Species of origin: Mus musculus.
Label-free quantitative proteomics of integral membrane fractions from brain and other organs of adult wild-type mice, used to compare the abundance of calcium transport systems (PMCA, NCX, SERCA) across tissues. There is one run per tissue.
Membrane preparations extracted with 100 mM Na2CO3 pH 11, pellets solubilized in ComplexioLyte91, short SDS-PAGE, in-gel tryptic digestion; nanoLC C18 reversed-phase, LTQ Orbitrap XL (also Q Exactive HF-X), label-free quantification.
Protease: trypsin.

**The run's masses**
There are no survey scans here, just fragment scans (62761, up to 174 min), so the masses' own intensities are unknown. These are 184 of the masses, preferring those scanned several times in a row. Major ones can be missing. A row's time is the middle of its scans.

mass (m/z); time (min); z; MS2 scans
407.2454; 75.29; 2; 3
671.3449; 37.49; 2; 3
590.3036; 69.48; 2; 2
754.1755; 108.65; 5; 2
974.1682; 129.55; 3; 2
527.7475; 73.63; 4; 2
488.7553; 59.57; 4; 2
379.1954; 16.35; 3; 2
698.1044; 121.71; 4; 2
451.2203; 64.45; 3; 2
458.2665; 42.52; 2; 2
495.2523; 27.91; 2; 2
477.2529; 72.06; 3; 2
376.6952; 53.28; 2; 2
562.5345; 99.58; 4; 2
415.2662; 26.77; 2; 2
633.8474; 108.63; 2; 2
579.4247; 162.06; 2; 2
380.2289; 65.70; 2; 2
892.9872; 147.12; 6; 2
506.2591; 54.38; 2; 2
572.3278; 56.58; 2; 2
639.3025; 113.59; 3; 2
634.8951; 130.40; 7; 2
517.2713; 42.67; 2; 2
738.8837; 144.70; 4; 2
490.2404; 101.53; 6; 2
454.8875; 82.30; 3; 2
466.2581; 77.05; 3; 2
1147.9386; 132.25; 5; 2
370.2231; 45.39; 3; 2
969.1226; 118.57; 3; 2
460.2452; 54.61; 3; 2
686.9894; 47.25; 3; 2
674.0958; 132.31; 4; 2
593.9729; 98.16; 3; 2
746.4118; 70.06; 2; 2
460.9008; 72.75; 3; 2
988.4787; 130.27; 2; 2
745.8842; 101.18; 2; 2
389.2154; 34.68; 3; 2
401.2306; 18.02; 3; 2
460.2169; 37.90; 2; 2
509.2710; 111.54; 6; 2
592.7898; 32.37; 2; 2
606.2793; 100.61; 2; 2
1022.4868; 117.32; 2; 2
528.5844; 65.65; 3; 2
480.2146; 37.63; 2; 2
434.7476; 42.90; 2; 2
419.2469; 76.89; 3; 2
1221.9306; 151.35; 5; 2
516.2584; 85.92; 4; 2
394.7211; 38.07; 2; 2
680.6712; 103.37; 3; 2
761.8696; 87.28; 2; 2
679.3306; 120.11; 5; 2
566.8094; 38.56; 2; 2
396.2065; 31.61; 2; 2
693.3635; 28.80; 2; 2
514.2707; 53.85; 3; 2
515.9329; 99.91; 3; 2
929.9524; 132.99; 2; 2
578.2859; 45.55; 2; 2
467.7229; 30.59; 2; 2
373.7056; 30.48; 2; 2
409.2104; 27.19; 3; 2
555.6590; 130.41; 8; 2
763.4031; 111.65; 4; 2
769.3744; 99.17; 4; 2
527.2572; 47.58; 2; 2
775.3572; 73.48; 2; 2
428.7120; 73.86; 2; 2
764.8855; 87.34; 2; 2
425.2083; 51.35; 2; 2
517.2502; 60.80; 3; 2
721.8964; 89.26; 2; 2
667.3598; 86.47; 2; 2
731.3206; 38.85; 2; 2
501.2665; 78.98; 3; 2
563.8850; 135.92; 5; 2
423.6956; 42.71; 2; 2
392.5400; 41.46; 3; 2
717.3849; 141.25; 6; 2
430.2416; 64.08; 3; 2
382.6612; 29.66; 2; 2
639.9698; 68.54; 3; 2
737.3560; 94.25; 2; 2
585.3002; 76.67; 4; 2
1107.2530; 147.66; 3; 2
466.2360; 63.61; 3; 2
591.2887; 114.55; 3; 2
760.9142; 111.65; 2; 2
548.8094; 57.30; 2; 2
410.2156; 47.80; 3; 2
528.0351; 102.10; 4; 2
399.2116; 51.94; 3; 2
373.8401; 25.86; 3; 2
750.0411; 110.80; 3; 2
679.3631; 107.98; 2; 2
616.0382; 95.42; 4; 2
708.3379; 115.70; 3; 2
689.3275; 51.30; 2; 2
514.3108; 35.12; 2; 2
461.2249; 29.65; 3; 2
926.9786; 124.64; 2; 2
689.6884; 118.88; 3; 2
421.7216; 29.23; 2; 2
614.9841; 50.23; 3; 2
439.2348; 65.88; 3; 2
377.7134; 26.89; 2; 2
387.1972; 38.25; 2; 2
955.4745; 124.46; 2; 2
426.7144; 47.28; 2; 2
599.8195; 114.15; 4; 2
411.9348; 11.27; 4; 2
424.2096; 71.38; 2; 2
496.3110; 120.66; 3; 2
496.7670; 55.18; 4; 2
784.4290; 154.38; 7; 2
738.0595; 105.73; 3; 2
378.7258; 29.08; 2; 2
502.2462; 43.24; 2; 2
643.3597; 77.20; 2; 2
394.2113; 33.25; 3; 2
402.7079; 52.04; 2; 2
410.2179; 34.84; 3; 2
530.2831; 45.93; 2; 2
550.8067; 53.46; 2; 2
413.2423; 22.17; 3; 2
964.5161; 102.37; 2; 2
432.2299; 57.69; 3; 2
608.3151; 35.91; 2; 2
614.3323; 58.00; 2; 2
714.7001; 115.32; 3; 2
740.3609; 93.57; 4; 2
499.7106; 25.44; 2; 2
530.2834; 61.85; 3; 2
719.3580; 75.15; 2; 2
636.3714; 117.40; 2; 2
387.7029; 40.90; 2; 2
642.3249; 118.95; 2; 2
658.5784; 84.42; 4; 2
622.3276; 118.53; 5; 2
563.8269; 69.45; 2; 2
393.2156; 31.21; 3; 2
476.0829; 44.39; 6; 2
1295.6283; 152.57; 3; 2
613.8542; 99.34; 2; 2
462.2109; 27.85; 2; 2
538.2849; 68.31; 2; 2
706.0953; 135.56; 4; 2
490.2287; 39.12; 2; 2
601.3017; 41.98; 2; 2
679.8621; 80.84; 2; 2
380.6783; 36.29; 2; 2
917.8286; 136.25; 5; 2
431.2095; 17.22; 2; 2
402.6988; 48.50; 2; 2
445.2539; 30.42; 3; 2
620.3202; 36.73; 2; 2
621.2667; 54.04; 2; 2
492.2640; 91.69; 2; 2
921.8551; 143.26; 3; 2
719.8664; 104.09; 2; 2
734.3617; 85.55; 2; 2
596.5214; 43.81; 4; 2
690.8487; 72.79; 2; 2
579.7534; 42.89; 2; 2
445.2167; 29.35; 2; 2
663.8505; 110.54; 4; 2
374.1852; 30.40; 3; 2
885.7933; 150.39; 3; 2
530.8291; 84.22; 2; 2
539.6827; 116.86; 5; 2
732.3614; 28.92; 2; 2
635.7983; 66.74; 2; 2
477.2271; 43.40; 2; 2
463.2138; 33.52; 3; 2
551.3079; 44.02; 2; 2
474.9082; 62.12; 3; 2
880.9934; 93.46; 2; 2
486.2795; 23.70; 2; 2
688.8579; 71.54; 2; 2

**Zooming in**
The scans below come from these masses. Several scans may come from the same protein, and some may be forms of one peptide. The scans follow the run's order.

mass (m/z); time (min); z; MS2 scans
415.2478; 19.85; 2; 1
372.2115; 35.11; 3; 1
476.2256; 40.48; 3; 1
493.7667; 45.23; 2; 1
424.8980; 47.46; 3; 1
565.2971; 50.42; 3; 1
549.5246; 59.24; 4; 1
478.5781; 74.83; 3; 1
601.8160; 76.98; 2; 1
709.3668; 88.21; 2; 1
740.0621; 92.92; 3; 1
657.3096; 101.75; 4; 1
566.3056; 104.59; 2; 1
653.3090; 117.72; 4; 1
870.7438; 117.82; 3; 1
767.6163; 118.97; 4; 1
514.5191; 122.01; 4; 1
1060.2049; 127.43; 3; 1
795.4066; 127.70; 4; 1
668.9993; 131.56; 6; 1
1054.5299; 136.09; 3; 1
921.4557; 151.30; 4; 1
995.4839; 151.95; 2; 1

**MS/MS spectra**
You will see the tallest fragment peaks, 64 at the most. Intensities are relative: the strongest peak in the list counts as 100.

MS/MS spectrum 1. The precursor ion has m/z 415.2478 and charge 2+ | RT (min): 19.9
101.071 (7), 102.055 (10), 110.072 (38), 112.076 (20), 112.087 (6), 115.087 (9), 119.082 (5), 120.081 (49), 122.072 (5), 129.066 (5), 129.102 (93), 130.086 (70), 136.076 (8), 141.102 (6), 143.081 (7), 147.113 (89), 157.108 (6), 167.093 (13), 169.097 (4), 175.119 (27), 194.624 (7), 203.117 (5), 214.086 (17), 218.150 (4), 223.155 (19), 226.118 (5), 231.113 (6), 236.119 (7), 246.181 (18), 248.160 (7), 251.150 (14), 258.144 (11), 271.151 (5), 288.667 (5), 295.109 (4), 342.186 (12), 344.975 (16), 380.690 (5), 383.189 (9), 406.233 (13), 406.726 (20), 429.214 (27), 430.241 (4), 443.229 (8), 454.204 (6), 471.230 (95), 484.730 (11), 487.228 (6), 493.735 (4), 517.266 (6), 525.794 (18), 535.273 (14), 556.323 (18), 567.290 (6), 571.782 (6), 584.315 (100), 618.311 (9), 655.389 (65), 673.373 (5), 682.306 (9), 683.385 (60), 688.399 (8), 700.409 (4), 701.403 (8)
Fragment annotation: y1 147.113, y2 246.181, b3 342.186, b4 471.230, b4 2+ 236.119, b5 584.315, b6 683.385, y1-H2O 129.102, y1-NH3 130.086, b4-NH3 454.204, b5-NH3 567.290, a5 556.323, a6 655.389, imm(Q) 101.071, imm(E) 102.055, imm(R-NH3) 112.087
Ranked matches: {"RGQELVK": "95%"}
Protein: Spectrin beta chain, erythrocytic (Sptb, P15508)

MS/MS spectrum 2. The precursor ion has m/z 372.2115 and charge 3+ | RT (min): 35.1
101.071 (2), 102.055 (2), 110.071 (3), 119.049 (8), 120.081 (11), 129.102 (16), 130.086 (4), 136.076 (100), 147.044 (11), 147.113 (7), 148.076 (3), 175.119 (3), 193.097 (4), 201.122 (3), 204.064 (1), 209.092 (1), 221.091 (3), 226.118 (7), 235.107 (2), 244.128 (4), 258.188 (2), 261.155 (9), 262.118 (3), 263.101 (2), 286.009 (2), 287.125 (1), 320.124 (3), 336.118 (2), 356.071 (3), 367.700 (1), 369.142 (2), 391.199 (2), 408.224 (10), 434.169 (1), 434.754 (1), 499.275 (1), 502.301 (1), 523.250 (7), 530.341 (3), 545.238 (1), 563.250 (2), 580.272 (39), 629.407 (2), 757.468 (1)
Fragment annotation: y1 147.113, y4 530.341, y5 629.407, y6 757.468, y1-H2O 129.102, y1-NH3 130.086, y7-H2O 2+ 434.754, y8-H2O 2+ 499.275, a2 201.122, imm(Q) 101.071, imm(E) 102.055
Ranked matches: {"VEEQVNLRK": "90%"}
Protein: Spectrin beta chain, erythrocytic (Sptb, P15508)

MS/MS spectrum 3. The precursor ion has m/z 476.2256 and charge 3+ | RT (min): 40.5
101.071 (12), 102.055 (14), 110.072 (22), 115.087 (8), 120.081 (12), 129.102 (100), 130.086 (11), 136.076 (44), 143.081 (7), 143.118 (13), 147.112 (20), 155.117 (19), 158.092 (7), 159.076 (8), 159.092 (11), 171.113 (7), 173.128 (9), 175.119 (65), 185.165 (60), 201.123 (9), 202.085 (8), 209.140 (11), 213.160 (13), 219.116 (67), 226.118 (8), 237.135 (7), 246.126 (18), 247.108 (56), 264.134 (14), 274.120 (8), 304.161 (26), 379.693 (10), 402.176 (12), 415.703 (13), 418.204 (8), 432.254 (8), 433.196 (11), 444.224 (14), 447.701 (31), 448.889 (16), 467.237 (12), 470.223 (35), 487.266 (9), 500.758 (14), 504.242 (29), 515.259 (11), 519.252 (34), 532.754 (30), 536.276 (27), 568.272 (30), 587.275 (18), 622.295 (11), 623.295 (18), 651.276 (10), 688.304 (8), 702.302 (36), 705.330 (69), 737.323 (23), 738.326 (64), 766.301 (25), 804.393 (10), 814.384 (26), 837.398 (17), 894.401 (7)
Fragment annotation: y1 175.119, y2 304.161, y4 504.242, y5 651.276, y6 766.301, y7 894.401, y7 2+ 447.701, y9 2+ 532.754, y10 2+ 568.272, y1-NH3 158.092, y5-CH4SO 587.275, y6-CH4SO 702.302, y7-CH4SO 2+ 415.703, y9-CH4SO 2+ 500.758, y10-CH4SO 2+ 536.276, b2-H2O 274.120, b4-H2O 402.176, b5-H2O 515.259, b7-H2O 2+ 379.693, a1 101.071, a2 264.134, prec-H2O 3+ 470.223, imm(E) 102.055, imm(Y) 136.076
Ranked matches: {"QYAGLKDM(+15.99)AEER": "99%"}
Protein: Spectrin beta chain, erythrocytic (Sptb, P15508)

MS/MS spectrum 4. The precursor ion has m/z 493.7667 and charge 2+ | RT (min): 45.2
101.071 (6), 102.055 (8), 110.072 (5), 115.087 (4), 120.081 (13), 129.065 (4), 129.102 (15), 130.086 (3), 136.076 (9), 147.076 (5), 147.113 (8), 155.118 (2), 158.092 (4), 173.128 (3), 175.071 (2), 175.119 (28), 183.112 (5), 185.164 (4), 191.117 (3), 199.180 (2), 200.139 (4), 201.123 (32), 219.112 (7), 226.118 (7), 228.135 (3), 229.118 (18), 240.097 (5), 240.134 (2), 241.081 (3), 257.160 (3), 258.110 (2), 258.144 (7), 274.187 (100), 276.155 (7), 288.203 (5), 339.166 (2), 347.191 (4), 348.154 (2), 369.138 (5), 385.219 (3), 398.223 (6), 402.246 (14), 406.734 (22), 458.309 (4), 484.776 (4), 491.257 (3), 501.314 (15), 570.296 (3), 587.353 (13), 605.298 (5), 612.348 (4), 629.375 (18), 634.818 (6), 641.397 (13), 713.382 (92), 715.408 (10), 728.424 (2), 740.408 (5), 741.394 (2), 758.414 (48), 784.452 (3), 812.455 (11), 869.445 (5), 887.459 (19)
Against scan 2, this peptide measures about 128.09 Da lighter. Moved by the same mass: scan 2's y4 to 402.246 (y3 here), y5 to 501.314 (y4 here), y6 to 629.375 (y5 here).
Fragment annotation: y1 175.119, y2 288.203, y3 402.246, y4 501.314, y5 629.375, y6 758.414, y7 887.459, b2 229.118, y1-NH3 158.092, y3-NH3 385.219, y5-NH3 612.348, y6-H2O 740.408, y6-NH3 741.394, y7-H2O 869.445, a2 201.123, imm(Q) 101.071, imm(E) 102.055
Ranked matches: {"VEEQVNLR": "99%"}
Protein: Spectrin beta chain, erythrocytic (Sptb, P15508)

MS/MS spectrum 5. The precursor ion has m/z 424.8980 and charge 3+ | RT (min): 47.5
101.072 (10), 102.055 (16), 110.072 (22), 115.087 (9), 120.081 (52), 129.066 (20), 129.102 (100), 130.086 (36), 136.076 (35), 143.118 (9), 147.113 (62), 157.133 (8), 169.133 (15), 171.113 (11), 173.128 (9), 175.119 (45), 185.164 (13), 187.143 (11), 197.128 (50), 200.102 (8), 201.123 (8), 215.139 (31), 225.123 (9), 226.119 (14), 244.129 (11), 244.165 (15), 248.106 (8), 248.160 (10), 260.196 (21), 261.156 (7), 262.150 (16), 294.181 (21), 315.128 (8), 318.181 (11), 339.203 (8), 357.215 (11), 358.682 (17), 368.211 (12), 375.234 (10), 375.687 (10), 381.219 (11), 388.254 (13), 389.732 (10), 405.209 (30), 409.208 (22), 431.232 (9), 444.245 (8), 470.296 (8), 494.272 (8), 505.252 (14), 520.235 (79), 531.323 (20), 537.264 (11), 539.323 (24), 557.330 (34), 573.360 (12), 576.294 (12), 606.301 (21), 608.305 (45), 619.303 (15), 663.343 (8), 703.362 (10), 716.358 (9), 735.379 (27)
Fragment annotation: y1 147.113, y2 261.156, y3 318.181, y4 405.209, y5 520.235, y6 619.303, y7 716.358, y7 2+ 358.682, b2 244.129, b3 357.215, b4 470.296, b5 557.330, y1-H2O 129.102, y1-NH3 130.086, b2-H2O 226.119, b3-H2O 339.203, b5-H2O 539.323
Ranked matches: {"DKILSPVDSGNK": "99%"}
Protein: Spectrin beta chain, erythrocytic (Sptb, P15508)

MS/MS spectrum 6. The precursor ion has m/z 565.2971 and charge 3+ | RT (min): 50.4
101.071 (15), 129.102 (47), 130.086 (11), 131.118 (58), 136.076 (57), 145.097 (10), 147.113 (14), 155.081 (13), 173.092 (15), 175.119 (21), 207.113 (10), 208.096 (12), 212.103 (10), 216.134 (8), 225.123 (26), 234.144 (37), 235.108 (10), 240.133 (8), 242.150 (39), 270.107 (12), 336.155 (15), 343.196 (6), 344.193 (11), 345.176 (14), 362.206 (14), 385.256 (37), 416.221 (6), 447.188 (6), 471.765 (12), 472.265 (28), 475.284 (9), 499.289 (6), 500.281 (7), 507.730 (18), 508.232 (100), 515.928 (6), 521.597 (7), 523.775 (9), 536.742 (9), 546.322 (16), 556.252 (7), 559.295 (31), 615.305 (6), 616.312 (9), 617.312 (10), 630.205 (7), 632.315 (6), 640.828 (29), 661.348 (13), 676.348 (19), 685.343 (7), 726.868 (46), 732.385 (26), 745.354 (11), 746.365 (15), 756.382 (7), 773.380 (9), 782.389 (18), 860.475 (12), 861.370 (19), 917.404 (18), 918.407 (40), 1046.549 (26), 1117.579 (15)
Fragment annotation: y1 147.113, y2 234.144, y3 362.206, y4 475.284, y5 546.322, y6 661.348, y7 732.385, y8 860.475, y10 1046.549, y10 2+ 523.775, y11 1117.579, y11 2+ 559.295, y12 2+ 640.828, y13 2+ 676.348, y14 2+ 726.868, b2 242.150, b3 343.196, y1-H2O 129.102, y1-NH3 130.086, y2-H2O 216.134, y3-H2O 344.193, y3-NH3 345.176, y3-NH3 2+ 173.092, y12-NH3 2+ 632.315, y15-NH3 2+ 782.389, b2-NH3 225.123, internal-AY-CO 207.113, internal-AY 235.108, internal-TAY 336.155, imm(Q) 101.071, imm(Y) 136.076
Ranked matches: {"LQTAYAGEKADAIQSK": "99%"}
Protein: Spectrin beta chain, erythrocytic (Sptb, P15508)

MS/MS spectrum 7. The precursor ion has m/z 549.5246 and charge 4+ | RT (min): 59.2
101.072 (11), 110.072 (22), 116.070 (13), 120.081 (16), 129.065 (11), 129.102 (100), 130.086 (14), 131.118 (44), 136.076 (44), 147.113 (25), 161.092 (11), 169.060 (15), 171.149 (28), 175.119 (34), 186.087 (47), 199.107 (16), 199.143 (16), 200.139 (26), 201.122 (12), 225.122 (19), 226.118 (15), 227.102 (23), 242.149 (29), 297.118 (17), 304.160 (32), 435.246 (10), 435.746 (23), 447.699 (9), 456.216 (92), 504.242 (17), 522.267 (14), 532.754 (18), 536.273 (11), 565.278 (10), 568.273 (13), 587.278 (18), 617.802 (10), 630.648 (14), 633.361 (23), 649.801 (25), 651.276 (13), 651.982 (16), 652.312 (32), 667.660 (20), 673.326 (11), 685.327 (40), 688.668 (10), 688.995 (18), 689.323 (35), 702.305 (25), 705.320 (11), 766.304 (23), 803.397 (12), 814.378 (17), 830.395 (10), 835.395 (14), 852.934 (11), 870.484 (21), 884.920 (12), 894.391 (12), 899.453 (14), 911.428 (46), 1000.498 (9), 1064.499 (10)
Compared with scan 3, the neutral mass is about 768.41 Da heavier. Shared peaks include scan 3's y2, y4, y5, y6, y7, y7 2+, y9 2+ and y10 2+.
Fragment annotation: y1 175.119, y2 304.160, y4 504.242, y5 651.276, y6 766.304, y7 894.391, y7 2+ 447.699, y9 1064.499, y9 2+ 532.754, y10 2+ 568.273, y11 2+ 649.801, y14 2+ 835.395, y15 2+ 884.920, y17 3+ 651.982, b2 242.149, y5-CH4SO 587.278, y6-CH4SO 702.305, y7-CH4SO 830.395, y9-CH4SO 1000.498, y10-CH4SO 2+ 536.273, y11-CH4SO 2+ 617.802, y12-NH3 2+ 705.320, y14-CH4SO 2+ 803.397, y15-CH4SO 2+ 852.934, b2-NH3 225.122, b9-NH3 2+ 522.267, imm(Q) 101.072, imm(Y) 136.076, y17 3+ isotope 652.312
Ranked matches: {"LQGQVDKQYAGLKDM(+15.99)AEER": "99%"}
Protein: Spectrin beta chain, erythrocytic (Sptb, P15508)

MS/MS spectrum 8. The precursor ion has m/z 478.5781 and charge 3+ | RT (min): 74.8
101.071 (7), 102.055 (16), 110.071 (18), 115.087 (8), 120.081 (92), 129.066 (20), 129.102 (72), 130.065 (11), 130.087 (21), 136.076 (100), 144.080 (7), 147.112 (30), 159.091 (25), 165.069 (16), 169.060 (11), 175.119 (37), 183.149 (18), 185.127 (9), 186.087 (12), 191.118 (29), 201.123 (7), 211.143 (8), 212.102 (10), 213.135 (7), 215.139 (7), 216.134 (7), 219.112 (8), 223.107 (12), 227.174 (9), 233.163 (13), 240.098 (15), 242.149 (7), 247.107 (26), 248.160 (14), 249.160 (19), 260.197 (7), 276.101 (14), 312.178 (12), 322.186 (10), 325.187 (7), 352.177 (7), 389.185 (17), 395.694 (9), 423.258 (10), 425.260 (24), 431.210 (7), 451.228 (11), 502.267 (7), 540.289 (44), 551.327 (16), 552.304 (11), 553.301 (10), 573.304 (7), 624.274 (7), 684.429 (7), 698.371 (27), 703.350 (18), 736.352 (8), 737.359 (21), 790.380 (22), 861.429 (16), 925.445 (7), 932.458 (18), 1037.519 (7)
Fragment annotation: y1 175.119, y2 312.178, y3 425.260, y3 2+ 213.135, y4 540.289, y5 703.350, y5 2+ 352.177, y6 790.380, y6 2+ 395.694, y7 861.429, y7 2+ 431.210, y8 932.458, b2 276.101, b3 389.185, b4 502.267, b5 573.304, b2-CH4SO 212.102, b3-CH4SO 325.187, imm(Q) 101.071, imm(H) 110.071, imm(Y) 136.076
Ranked matches: {"M(+15.99)QLLAASYDLHR": "99%"}
Protein: Spectrin beta chain, erythrocytic (Sptb, P15508)

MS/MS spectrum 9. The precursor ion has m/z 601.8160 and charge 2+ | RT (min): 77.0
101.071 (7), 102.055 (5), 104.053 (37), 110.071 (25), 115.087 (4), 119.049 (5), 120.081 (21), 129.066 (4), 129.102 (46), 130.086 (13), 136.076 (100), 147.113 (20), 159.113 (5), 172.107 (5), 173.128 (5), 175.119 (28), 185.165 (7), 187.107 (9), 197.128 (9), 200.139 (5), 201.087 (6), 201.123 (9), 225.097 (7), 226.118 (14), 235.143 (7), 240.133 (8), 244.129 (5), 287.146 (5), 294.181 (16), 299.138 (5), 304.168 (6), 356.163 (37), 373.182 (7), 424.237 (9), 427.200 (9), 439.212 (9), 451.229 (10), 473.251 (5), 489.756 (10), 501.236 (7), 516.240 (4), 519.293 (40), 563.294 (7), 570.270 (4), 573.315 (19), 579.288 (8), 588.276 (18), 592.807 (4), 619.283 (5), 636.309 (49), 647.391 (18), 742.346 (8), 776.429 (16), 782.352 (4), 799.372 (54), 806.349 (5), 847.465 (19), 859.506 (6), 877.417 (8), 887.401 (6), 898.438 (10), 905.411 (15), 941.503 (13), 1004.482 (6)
Fragment annotation: y1 147.113, y2 294.181, y4 519.293, y5 647.391, y6 776.429, y7 847.465, y7 2+ 424.237, y8 2+ 489.756, b3 356.163, b4 427.200, y1-H2O 129.102, y1-NH3 130.086, a2 197.128, prec-H2O 2+ 592.807, imm(Q) 101.071, imm(E) 102.055, imm(M) 104.053, imm(F) 120.081
Ranked matches: {"(-17.03)-QLMAEKPQFK": "99%"}
Protein: Spectrin beta chain, erythrocytic (Sptb, P15508)
Probably mixed in: VTYHSPGYVYGQFER, charge 3, m/z 601.62; its peaks: y1 175.119, b2 201.123, y3 451.229, y4 579.288, b5 588.276, y5 636.309, b7 742.346, y6 799.372, y7 898.438, b8 905.411, b9 1004.482

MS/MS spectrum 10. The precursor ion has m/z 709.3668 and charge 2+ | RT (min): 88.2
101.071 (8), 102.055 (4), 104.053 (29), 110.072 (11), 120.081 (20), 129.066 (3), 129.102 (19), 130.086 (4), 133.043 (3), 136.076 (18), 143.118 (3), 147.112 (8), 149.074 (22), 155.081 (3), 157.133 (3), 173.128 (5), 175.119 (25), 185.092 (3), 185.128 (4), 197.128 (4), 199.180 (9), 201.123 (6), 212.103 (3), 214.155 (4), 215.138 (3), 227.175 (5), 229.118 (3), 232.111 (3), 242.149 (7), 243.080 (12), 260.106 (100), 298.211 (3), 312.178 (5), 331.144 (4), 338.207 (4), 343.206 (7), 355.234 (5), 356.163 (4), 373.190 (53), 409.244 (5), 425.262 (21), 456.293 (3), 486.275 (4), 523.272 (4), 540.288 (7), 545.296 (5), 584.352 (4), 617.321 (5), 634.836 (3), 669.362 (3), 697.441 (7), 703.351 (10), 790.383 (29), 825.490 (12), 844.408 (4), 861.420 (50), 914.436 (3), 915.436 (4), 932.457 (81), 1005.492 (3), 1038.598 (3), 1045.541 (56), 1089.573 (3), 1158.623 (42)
Relative to scan 8, this peptide measures about 15.99 Da lighter. Shared peaks include scan 8's y1, y2, y3, y4, y5, y6, y7 and y8. Moved by the same mass: scan 8's b2 to 260.106, b3 to 373.190, b4 to 486.275.
Fragment annotation: y1 175.119, y2 312.178, y3 425.262, y4 540.288, y5 703.351, y6 790.383, y7 861.420, y8 932.457, y9 1045.541, y9 2+ 523.272, y10 1158.623, b2 260.106, b3 373.190, b4 486.275, y8-NH3 915.436, y11-H2O 2+ 634.836, b2-NH3 243.080, b3-NH3 356.163, a2 232.111, internal-LA-CO 157.133, internal-LA 185.128, internal-LL-CO 199.180, internal-DL-CO 201.123, internal-QL-CO 214.155, internal-LL 227.175, internal-DL 229.118, internal-QL 242.149, internal-LLA 298.211, internal-QLL 355.234, imm(Q) 101.071, imm(M) 104.053, imm(H) 110.072, imm(Y) 136.076
Ranked matches: {"MQLLAASYDLHR": "99%"}
Protein: Spectrin beta chain, erythrocytic (Sptb, P15508)

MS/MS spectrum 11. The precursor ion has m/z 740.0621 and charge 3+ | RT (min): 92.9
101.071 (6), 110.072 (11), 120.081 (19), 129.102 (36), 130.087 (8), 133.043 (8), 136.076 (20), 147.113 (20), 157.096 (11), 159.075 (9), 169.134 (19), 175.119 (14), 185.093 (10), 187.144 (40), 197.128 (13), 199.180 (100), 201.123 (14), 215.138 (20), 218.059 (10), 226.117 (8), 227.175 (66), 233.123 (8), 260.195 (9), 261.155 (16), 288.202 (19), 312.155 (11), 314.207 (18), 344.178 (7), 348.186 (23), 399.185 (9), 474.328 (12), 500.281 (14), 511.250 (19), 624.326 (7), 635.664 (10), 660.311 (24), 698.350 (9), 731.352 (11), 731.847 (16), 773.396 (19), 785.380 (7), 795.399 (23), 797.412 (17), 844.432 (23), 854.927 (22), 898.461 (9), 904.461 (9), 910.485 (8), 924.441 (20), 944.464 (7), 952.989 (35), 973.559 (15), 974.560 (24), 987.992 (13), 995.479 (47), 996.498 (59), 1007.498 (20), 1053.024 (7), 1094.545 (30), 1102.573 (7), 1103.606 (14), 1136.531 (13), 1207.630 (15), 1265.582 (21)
Fragment annotation: y1 147.113, y2 261.155, y3 348.186, y4 511.250, y7 795.399, y8 924.441, y9 995.479, y10 1094.545, y11 1207.630, y15 2+ 797.412, y16 2+ 854.927, y17 2+ 904.461, y18 2+ 952.989, y18 3+ 635.664, y19 2+ 996.498, b2 227.175, b3 314.207, y1-H2O 129.102, y1-NH3 130.087, y19-NH3 2+ 987.992, a2 199.180, internal-SP-CO 157.096, internal-PV-CO 169.134, internal-SP 185.093, internal-PV 197.128, internal-LS 201.123, internal-PVD 312.155, internal-SPVD 399.185, imm(Y) 136.076
Ranked matches: {"ILSPVDSGNKLVAEGNLYSNK": "99%"}
Protein: Spectrin beta chain, erythrocytic (Sptb, P15508)

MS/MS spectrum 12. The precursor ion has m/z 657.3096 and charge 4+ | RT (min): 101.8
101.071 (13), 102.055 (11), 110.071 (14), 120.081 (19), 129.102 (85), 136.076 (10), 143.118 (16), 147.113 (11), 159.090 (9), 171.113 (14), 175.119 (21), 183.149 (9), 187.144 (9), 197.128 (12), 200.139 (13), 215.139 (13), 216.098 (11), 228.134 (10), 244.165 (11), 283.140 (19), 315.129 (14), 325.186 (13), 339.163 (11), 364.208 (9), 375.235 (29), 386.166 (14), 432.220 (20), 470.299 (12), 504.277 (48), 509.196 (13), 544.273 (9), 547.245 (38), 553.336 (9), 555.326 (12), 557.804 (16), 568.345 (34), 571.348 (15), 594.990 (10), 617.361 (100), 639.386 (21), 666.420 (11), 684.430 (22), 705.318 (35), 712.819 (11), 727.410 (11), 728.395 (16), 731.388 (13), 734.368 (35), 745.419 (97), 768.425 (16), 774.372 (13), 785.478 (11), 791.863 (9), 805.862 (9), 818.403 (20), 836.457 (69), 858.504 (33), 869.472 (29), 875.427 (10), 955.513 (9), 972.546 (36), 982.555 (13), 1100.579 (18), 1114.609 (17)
Fragment annotation: y1 175.119, y4 432.220, y5 547.245, y7 774.372, b13 2+ 712.819, b14 2+ 805.862, imm(Q) 101.071, imm(E) 102.055, imm(H) 110.071, imm(F) 120.081, imm(W) 159.090
Ranked matches: {"HQAFM(+15.99)AELASHQGWLENIDAEGR": "90%"}
Protein: Spectrin beta chain, erythrocytic (Sptb, P15508)

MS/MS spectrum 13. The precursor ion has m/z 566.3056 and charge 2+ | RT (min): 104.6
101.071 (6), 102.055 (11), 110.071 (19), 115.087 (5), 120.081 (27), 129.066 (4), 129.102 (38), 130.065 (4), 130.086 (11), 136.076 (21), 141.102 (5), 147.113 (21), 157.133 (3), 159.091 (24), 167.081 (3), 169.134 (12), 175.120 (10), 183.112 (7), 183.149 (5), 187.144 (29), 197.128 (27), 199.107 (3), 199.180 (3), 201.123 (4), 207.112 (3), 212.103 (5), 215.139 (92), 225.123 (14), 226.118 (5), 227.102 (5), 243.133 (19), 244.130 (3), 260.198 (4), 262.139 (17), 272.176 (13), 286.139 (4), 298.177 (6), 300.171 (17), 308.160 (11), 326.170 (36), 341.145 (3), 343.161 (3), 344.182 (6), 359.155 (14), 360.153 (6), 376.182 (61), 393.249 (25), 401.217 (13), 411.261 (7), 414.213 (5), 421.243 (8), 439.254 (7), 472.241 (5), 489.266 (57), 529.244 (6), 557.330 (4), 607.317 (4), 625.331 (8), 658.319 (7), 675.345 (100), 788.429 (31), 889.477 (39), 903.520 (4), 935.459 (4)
Fragment annotation: y1 147.113, y2 262.139, y3 376.182, y4 489.266, y5 675.345, y6 788.429, y7 889.477, b2 243.133, b3 344.182, y1-H2O 129.102, y1-NH3 130.086, y2-H2O 244.130, y3-NH3 359.155, y4-NH3 472.241, y5-NH3 658.319, b2-H2O 225.123, b3-H2O 326.170, b4-H2O 439.254, b5-H2O 625.331, a1 102.055, a2 215.139, internal-LW-CO 272.176, internal-LW 300.171, internal-IND 343.161, internal-TLW 401.217, internal-WIN 414.213, internal-WIND 529.244, imm(W) 159.091
Ranked matches: {"ELTLWINDK": "99%"}
Protein: Spectrin beta chain, erythrocytic (Sptb, P15508)

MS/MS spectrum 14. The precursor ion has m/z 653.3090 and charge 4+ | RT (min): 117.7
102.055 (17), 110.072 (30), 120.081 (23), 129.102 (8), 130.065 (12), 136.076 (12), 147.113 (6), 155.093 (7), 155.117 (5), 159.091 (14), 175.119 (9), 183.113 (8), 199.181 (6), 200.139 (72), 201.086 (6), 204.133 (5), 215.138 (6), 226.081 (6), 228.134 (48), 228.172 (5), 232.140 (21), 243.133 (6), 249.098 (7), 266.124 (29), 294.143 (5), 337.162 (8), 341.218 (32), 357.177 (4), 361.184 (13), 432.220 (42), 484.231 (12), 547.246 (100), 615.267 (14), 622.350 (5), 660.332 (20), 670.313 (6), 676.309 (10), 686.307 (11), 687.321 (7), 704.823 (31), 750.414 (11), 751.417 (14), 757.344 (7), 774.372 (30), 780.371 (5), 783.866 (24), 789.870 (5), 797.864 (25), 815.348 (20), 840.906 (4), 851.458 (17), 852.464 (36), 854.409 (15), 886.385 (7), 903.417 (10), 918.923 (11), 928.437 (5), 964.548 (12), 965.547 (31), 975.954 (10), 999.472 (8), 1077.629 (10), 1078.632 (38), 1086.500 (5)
Compared with scan 12, this peptide measures about 16.00 Da lighter. Recurring here: that scan's y1, y4, y5 and y7. Moved by the same mass, divided by the ion's charge: that scan's b13 2+ to 704.823, b14 2+ to 797.864.
Fragment annotation: y1 175.119, y2 232.140, y3 361.184, y4 432.220, y5 547.246, y6 660.332, y7 774.372, y8 903.417, b2 266.124, b3 337.162, b4 484.231, b5 615.267, b6 686.307, b7 815.348, b8 928.437, b9 999.472, b10 1086.500, b12 2+ 676.309, b13 2+ 704.823, b14 2+ 797.864, b15 2+ 854.409, b16 2+ 918.923, b17 2+ 975.954, y7-NH3 757.344, y8-NH3 886.385, b2-NH3 249.098, internal-AE 201.086, internal-EL-CO 215.138, internal-EL 243.133, internal-LEN 357.177, imm(E) 102.055, imm(H) 110.072, imm(F) 120.081, imm(W) 159.091
Ranked matches: {"HQAFMAELASHQGWLENIDAEGR": "99%"}
Protein: Spectrin beta chain, erythrocytic (Sptb, P15508)
Probably mixed in: NILLTGATGFLGK, charge 2, m/z 652.88; its peaks: y1 147.113, y2 204.133, b2 228.134, b3 341.218, y8 750.414, y9 851.458, y10 964.548, y11 1077.629

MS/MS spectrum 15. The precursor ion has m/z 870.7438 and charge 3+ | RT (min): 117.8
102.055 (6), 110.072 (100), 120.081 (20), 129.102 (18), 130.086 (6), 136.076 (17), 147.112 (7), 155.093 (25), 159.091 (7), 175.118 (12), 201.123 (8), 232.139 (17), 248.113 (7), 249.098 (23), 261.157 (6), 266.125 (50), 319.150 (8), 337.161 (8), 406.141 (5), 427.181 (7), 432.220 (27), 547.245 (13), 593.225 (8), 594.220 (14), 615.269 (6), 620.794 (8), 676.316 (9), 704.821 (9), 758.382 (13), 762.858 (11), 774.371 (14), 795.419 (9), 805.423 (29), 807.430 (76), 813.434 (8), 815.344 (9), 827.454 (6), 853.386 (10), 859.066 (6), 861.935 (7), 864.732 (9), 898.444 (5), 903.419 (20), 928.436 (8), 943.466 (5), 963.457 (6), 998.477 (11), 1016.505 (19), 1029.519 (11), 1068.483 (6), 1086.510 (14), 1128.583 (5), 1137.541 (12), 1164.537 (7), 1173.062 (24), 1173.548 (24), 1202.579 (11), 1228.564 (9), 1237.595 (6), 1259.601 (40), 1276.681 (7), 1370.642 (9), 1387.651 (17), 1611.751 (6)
The same neutral mass as scan 14, at another charge and at about the same time. Recurring here: scan 14's b12 2+, b13 2+, y1, y2, y4, y5, y7 and y8.
Fragment annotation: y1 175.118, y2 232.139, y4 432.220, y5 547.245, y7 774.371, y8 903.419, y9 1016.505, y10 1202.579, y11 1259.601, y12 1387.651, y13 2+ 762.858, y14 1611.751, y16 2+ 898.444, y18 2+ 998.477, y20 2+ 1137.541, y21 2+ 1173.062, b2 266.125, b3 337.161, b5 615.269, b7 815.344, b8 928.436, b10 1086.510, b12 2+ 676.316, b13 2+ 704.821, y12-NH3 1370.642, y21-NH3 2+ 1164.537, y22-NH3 2+ 1228.564, b2-H2O 248.113, b2-NH3 249.098, b3-H2O 319.150, b10-H2O 1068.483, prec-H2O 3+ 864.732, imm(E) 102.055, imm(H) 110.072, imm(F) 120.081, imm(W) 159.091
Ranked matches: {"HQAFMAELASHQGWLENIDAEGR": "99%"}
Protein: Spectrin beta chain, erythrocytic (Sptb, P15508)

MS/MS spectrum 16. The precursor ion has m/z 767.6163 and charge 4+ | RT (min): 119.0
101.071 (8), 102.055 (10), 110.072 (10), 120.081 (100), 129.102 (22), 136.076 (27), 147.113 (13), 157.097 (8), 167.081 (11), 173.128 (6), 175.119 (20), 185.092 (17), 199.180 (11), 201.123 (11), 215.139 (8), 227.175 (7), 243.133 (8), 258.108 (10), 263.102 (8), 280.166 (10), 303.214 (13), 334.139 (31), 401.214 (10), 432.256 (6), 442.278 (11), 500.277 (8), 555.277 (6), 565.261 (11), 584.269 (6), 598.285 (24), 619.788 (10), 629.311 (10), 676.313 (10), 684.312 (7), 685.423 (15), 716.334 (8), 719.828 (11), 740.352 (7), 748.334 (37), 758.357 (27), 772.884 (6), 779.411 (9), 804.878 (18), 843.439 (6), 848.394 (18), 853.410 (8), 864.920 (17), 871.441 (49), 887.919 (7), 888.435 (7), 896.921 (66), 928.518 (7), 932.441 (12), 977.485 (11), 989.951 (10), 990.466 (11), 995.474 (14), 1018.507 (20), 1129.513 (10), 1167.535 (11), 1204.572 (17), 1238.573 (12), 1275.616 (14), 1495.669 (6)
Fragment annotation: y1 175.119, y2 303.214, y3 432.256, y6 779.411, y8 995.474, y10 1167.535, y10 2+ 584.269, y11 1238.573, y11 2+ 619.788, y12 2+ 684.312, y13 2+ 719.828, y14 1495.669, y14 2+ 748.334, y15 2+ 804.878, y16 2+ 848.394, y17 2+ 896.921, y17 3+ 598.285, y18 2+ 932.441, y19 2+ 989.951, b4 500.277, b5 629.311, b6 758.357, b7 871.441, b8 1018.507, b10 1204.572, b11 1275.616, y14-CH4SO 2+ 716.334, y15-CH4SO 2+ 772.884, y17-CH4SO 2+ 864.920, y17-H2O 2+ 887.919, b3-H2O 2+ 185.092, b6-H2O 740.352, internal-SL-CO 173.128, internal-SL 201.123, internal-EL-CO 215.139, internal-EL 243.133, internal-ADA 258.108, internal-FAD 334.139, internal-PSLGAE 555.277, imm(E) 102.055, imm(F) 120.081
Ranked matches: {"KEELEELFADAPSLGAEAGDTDM(+15.99)SIEKR": "99%"}
Protein: Spectrin beta chain, erythrocytic (Sptb, P15508)

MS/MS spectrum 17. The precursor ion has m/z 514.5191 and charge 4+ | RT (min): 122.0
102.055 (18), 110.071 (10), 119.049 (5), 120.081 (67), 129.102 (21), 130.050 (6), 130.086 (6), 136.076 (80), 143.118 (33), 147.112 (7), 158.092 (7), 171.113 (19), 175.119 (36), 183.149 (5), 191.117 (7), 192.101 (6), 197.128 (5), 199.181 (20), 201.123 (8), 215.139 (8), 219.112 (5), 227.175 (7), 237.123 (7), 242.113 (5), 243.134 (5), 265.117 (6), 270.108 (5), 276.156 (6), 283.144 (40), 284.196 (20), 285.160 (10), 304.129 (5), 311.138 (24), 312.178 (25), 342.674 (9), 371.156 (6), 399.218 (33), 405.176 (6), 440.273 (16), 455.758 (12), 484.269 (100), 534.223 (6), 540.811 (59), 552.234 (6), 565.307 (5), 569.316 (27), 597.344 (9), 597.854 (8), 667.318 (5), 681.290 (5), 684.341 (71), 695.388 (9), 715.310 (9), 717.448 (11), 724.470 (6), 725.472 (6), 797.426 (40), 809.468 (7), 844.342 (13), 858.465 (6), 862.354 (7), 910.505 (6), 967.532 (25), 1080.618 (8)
Fragment annotation: y1 175.119, y2 312.178, y3 440.273, y4 569.316, y4 2+ 285.160, y5 684.341, y5 2+ 342.674, y6 797.426, y6 2+ 399.218, y7 910.505, y7 2+ 455.758, y8 967.532, y8 2+ 484.269, y9 1080.618, y9 2+ 540.811, b2 311.138, b7 862.354, y1-NH3 158.092, y4-H2O 2+ 276.156, y5-NH3 667.318, b6-H2O 715.310, b7-H2O 844.342, a2 283.144, internal-LG-CO 143.118, internal-LG 171.113, internal-IL-CO 199.181, internal-EI-CO 215.139, internal-IL 227.175, internal-YT-CO 237.123, internal-EI 243.134, internal-YT 265.117, internal-ILG 284.196, imm(E) 102.055, imm(H) 110.071, imm(F) 120.081, imm(Y) 136.076
Ranked matches: {"YFYTGTEILGLIDEKHR": "99%"}
Protein: Spectrin beta chain, erythrocytic (Sptb, P15508)

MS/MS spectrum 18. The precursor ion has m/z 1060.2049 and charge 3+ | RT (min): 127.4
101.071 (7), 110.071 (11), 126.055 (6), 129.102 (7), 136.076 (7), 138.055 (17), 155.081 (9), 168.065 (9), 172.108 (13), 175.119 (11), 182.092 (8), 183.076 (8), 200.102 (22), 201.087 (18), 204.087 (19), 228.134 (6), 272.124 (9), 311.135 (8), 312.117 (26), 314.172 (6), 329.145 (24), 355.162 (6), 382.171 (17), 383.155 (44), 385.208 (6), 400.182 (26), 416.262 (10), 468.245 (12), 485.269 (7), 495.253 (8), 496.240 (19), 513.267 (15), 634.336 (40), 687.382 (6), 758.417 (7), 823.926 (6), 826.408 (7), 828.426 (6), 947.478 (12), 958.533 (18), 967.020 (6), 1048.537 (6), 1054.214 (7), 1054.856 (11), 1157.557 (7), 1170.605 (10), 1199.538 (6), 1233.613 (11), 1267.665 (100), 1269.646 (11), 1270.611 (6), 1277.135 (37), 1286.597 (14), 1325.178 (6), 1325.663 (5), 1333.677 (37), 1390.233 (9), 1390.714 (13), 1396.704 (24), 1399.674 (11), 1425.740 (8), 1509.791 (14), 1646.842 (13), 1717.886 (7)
Fragment annotation: y1 175.119, y4 416.262, y7 687.382, y8 758.417, y10 958.533, y12 1170.605, y13 1267.665, y13 2+ 634.336, y14 1396.704, y15 1509.791, y16 1646.842, y16 2+ 823.926, y17 1717.886, y23 2+ 1233.613, y24 2+ 1277.135, y25 2+ 1333.677, y26 2+ 1390.233, y27 2+ 1425.740, b2 200.102, b3 329.145, b4 400.182, b5 513.267, b2-H2O 182.092, b2-NH3 183.076, b3-H2O 311.135, b3-NH3 312.117, b4-H2O 382.171, b4-NH3 383.155, b5-H2O 495.253, b5-NH3 496.240, b15-H2O 2+ 826.408, b17-H2O 2+ 947.478, a1 101.071, a2 172.108, a5 485.269, prec-H2O 3+ 1054.214, internal-AE 201.087, internal-AEA 272.124, internal-EAI 314.172, internal-AEAI 385.208, imm(H) 110.071, imm(Y) 136.076
Ranked matches: {"QAEAILSNQEYTLAHLEPPDSLAAAEAGIR": "99%"}
Protein: Spectrin beta chain, erythrocytic (Sptb, P15508)

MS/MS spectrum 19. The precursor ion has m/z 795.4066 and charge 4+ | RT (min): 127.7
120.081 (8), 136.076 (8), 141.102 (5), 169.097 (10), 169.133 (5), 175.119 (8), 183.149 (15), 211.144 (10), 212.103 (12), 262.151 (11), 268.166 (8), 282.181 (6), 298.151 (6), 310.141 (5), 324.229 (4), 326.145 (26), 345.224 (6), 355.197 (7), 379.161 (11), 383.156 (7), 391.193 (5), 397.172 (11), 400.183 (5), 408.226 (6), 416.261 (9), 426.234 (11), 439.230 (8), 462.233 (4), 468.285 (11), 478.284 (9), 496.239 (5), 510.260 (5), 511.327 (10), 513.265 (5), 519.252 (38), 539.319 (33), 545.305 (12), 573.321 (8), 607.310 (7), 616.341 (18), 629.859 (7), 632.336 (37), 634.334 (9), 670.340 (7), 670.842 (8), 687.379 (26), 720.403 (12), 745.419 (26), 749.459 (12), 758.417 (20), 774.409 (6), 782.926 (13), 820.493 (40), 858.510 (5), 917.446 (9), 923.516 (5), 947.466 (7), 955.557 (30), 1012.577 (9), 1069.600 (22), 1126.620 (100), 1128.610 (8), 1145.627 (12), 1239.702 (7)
The same neutral mass as scan 18, at another charge and at about the same time. Shared peaks include scan 18's b4, b5, y1, y4, y7, y8 and y13 2+.
Fragment annotation: y1 175.119, y3 345.224, y4 416.261, y5 545.305, y6 616.341, y7 687.379, y8 758.417, y13 2+ 634.334, b4 400.183, b5 513.265, b4-NH3 383.156, b5-NH3 496.239, b17-H2O 2+ 947.466, imm(Y) 136.076
Ranked matches: {"QAEAILSNQEYTLAHLEPPDSLAAAEAGIR": "90%"}
Protein: Spectrin beta chain, erythrocytic (Sptb, P15508)
Probably mixed in: APVSALPLAPNNLGGGPIILGAESR, charge 3, m/z 795.45; its peaks: b2 169.097, y2 262.151, b3 268.166, b4 355.197, y3 391.193, b5 426.234, y4 462.233, y5 519.252, b6 539.319, y6 632.336, y7 745.419, b8 749.459, b9 820.493, y8 858.510, y9 955.557, y10 1012.577, y11 1069.600, y12 1126.620, b12 1145.627, y13 1239.702

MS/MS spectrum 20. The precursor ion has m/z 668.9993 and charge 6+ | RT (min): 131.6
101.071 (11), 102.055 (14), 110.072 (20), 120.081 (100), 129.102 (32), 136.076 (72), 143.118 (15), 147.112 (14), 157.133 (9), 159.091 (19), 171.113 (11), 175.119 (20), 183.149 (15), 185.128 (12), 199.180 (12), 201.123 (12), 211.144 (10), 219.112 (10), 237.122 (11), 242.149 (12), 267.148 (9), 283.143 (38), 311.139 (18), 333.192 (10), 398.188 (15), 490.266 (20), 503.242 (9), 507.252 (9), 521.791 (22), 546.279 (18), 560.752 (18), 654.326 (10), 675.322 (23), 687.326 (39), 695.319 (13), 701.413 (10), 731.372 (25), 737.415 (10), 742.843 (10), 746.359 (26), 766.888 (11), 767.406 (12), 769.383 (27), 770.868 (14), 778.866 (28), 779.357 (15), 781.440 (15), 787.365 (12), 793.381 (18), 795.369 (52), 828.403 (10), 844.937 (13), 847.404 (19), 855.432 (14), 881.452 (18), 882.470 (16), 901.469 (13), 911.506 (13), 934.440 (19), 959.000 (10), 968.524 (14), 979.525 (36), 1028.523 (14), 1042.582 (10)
Fragment annotation: y1 175.119, y4 546.279, y5 675.322, y6 746.359, y7 847.404, y7 3+ 283.143, y8 934.440, y9 2+ 503.242, y10 2+ 560.752, b2 311.139, imm(E) 102.055, imm(H) 110.072, imm(F) 120.081, imm(Y) 136.076
Ranked matches: {"YFYTGTEILGLIDEKHRELPEDVGLDASTAESFHR": "90%"}
Protein: Spectrin beta chain, erythrocytic (Sptb, P15508)

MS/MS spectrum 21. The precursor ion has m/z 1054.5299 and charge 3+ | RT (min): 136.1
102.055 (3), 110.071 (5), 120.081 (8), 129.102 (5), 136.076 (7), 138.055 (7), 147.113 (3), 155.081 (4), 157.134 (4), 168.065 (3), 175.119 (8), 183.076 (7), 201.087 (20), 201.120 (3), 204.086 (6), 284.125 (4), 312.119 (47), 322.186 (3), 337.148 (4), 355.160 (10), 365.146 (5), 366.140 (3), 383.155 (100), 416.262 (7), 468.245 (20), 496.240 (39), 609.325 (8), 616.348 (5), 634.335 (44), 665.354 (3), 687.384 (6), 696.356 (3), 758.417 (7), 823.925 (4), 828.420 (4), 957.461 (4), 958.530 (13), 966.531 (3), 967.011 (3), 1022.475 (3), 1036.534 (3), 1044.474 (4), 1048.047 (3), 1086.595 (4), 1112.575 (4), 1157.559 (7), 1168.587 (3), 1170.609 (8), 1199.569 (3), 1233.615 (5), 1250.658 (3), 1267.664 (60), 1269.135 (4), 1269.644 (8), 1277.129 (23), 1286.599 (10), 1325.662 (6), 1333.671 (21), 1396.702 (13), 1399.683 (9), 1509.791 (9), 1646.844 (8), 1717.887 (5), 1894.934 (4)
Against scan 18, this peptide measures about 17.03 Da lighter. The peaks in common include that scan's y14, y15, y16, y16 2+, y17, y23 2+, y24 2+ and y25 2+. Moved by the same mass: that scan's b2 to 183.076, b3 to 312.119, b4 to 383.155, b5 to 496.240.
Fragment annotation: y1 175.119, y4 416.262, y6 616.348, y7 687.384, y8 758.417, y10 958.530, y12 1170.609, y13 1267.664, y13 2+ 634.335, y14 1396.702, y15 1509.791, y16 1646.844, y16 2+ 823.925, y17 1717.887, y20 2+ 1048.047, y21 2+ 1112.575, y23 2+ 1233.615, y24 2+ 1277.129, y25 2+ 1333.671, b2 183.076, b3 312.119, b4 383.155, b5 496.240, b6 609.325, b7 696.356, b17 1894.934, b4-H2O 365.146, a2 155.081, a3 284.125, a4 355.160, a5 468.245, internal-AE 201.087, internal-LAH 322.186, imm(E) 102.055, imm(H) 110.071, imm(Y) 136.076
Ranked matches: {"(-17.03)-QAEAILSNQEYTLAHLEPPDSLAAAEAGIR": "99%"}
Protein: Spectrin beta chain, erythrocytic (Sptb, P15508)

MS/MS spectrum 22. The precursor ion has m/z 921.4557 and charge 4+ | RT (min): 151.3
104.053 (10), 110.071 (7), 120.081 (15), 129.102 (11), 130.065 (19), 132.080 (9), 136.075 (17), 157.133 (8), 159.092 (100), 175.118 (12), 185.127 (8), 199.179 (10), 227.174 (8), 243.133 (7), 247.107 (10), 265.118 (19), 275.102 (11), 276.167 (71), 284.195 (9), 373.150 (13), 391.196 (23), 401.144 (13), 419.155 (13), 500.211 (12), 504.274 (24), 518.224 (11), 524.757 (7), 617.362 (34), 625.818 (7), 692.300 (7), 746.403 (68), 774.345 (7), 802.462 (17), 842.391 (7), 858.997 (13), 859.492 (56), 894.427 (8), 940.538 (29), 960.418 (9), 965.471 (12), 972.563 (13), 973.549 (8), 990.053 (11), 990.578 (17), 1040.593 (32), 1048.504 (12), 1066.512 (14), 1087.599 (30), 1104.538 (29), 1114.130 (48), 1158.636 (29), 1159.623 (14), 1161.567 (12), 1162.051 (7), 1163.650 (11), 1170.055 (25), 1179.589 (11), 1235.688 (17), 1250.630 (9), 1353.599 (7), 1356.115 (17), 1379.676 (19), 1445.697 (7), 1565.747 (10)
Fragment annotation: y1 175.118, y2 276.167, y3 391.196, y4 504.274, y5 617.362, y6 746.403, y7 859.492, y8 972.563, y9 1087.599, y10 1158.636, b2 227.174, b9 894.427, b10 965.471, b11 1066.512, b12 1179.589, b13 1250.630, b13 2+ 625.818, b14 1379.676, b15 1565.747, b21 2+ 1104.538, b22 2+ 1170.055, b23 3+ 842.391, b25 2+ 1356.115, b11-H2O 1048.504, b11-H2O 2+ 524.757, b12-H2O 1161.567, a2 199.179, internal-IA-CO 157.133, internal-IA 185.127, internal-LE 243.133, internal-WAD 373.150, imm(M) 104.053, imm(H) 110.071, imm(W) 159.092
Ranked matches: {"LIDAGHSEAATIAEWKDGLNDMWADLLELIDTR": "99%"}
Protein: Spectrin beta chain, erythrocytic (Sptb, P15508)

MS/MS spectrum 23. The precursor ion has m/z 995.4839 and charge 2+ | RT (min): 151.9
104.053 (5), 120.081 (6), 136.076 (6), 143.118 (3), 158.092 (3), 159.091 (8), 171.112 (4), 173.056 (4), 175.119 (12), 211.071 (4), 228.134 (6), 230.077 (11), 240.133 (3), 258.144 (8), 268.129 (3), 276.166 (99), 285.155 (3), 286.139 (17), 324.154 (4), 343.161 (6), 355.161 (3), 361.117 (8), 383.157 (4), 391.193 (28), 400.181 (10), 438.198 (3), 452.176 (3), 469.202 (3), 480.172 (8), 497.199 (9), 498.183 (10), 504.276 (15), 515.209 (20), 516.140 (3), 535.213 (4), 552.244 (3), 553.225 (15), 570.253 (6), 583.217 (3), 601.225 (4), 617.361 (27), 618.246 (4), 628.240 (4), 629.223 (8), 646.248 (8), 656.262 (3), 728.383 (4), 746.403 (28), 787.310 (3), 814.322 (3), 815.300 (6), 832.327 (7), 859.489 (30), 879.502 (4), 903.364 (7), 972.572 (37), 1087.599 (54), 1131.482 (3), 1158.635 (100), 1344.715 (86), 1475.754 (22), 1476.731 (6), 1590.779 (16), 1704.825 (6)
Relative to scan 22, the neutral mass is about 1692.84 Da lighter. The peaks in common include that scan's y3, y4, y5, y6, y7, y8, y9 and y10.
Fragment annotation: y1 175.119, y2 276.166, y3 391.193, y4 504.276, y5 617.361, y6 746.403, y7 859.489, y8 972.572, y9 1087.599, y10 1158.635, y11 1344.715, y12 1475.754, y13 1590.779, y14 1704.825, b2 173.056, b3 286.139, b4 400.181, b5 515.209, b6 646.248, b7 832.327, b8 903.364, b10 1131.482, y1-NH3 158.092, b3-H2O 268.129, b4-NH3 383.157, b5-H2O 497.199, b5-NH3 498.183, b6-H2O 628.240, b6-NH3 629.223, b7-H2O 814.322, b7-NH3 815.300, a3 258.144, internal-GL-CO 143.118, internal-GL 171.112, internal-LN 228.134, internal-ND 230.077, internal-GLN 285.155, internal-LND 343.161, internal-NDM 361.117, imm(M) 104.053, imm(W) 159.091
Ranked matches: {"DGLNDMWADLLELIDTR": "99%"}
Protein: Spectrin beta chain, erythrocytic (Sptb, P15508)

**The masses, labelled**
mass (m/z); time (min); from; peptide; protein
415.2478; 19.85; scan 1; RGQELVK; Sptb
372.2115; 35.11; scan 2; VEEQVNLRK; Sptb
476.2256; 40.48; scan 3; QYAGLKDM(+15.99)AEER; Sptb
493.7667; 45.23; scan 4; VEEQVNLR; Sptb
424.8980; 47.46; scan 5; DKILSPVDSGNK; Sptb
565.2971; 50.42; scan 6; LQTAYAGEKADAIQSK; Sptb
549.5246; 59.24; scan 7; LQGQVDKQYAGLKDM(+15.99)AEER; Sptb
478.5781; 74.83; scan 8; M(+15.99)QLLAASYDLHR; Sptb
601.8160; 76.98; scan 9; (-17.03)-QLMAEKPQFK; Sptb
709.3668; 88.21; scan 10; MQLLAASYDLHR; Sptb
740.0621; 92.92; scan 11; ILSPVDSGNKLVAEGNLYSNK; Sptb
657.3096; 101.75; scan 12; HQAFM(+15.99)AELASHQGWLENIDAEGR; Sptb
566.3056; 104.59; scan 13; ELTLWINDK; Sptb
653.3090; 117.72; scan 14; HQAFMAELASHQGWLENIDAEGR; Sptb
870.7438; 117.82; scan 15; HQAFMAELASHQGWLENIDAEGR; Sptb
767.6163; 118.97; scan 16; KEELEELFADAPSLGAEAGDTDM(+15.99)SIEKR; Sptb
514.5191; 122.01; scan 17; YFYTGTEILGLIDEKHR; Sptb
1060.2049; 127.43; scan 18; QAEAILSNQEYTLAHLEPPDSLAAAEAGIR; Sptb
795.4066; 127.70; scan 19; QAEAILSNQEYTLAHLEPPDSLAAAEAGIR; Sptb
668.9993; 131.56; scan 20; YFYTGTEILGLIDEKHRELPEDVGLDASTAESFHR; Sptb
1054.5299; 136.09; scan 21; (-17.03)-QAEAILSNQEYTLAHLEPPDSLAAAEAGIR; Sptb
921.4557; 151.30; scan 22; LIDAGHSEAATIAEWKDGLNDMWADLLELIDTR; Sptb
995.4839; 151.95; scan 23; DGLNDMWADLLELIDTR; Sptb

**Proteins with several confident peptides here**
- Scans 1, 2, 3, 4, 5, 6, 7, 8, 9, 10, 11, 12, 13, 14, 15, 16, 17, 18, 19, 20, 21, 22 and 23: 18 peptides of Spectrin beta chain, erythrocytic (Sptb, P15508). These scans cover residues 1171-1200, 1214-1236, 1277-1285, 1307-1339, 1416-1451, 1532-1538, 1656-1674, 1748-1827 and 1853-1868 of its 2128 residues.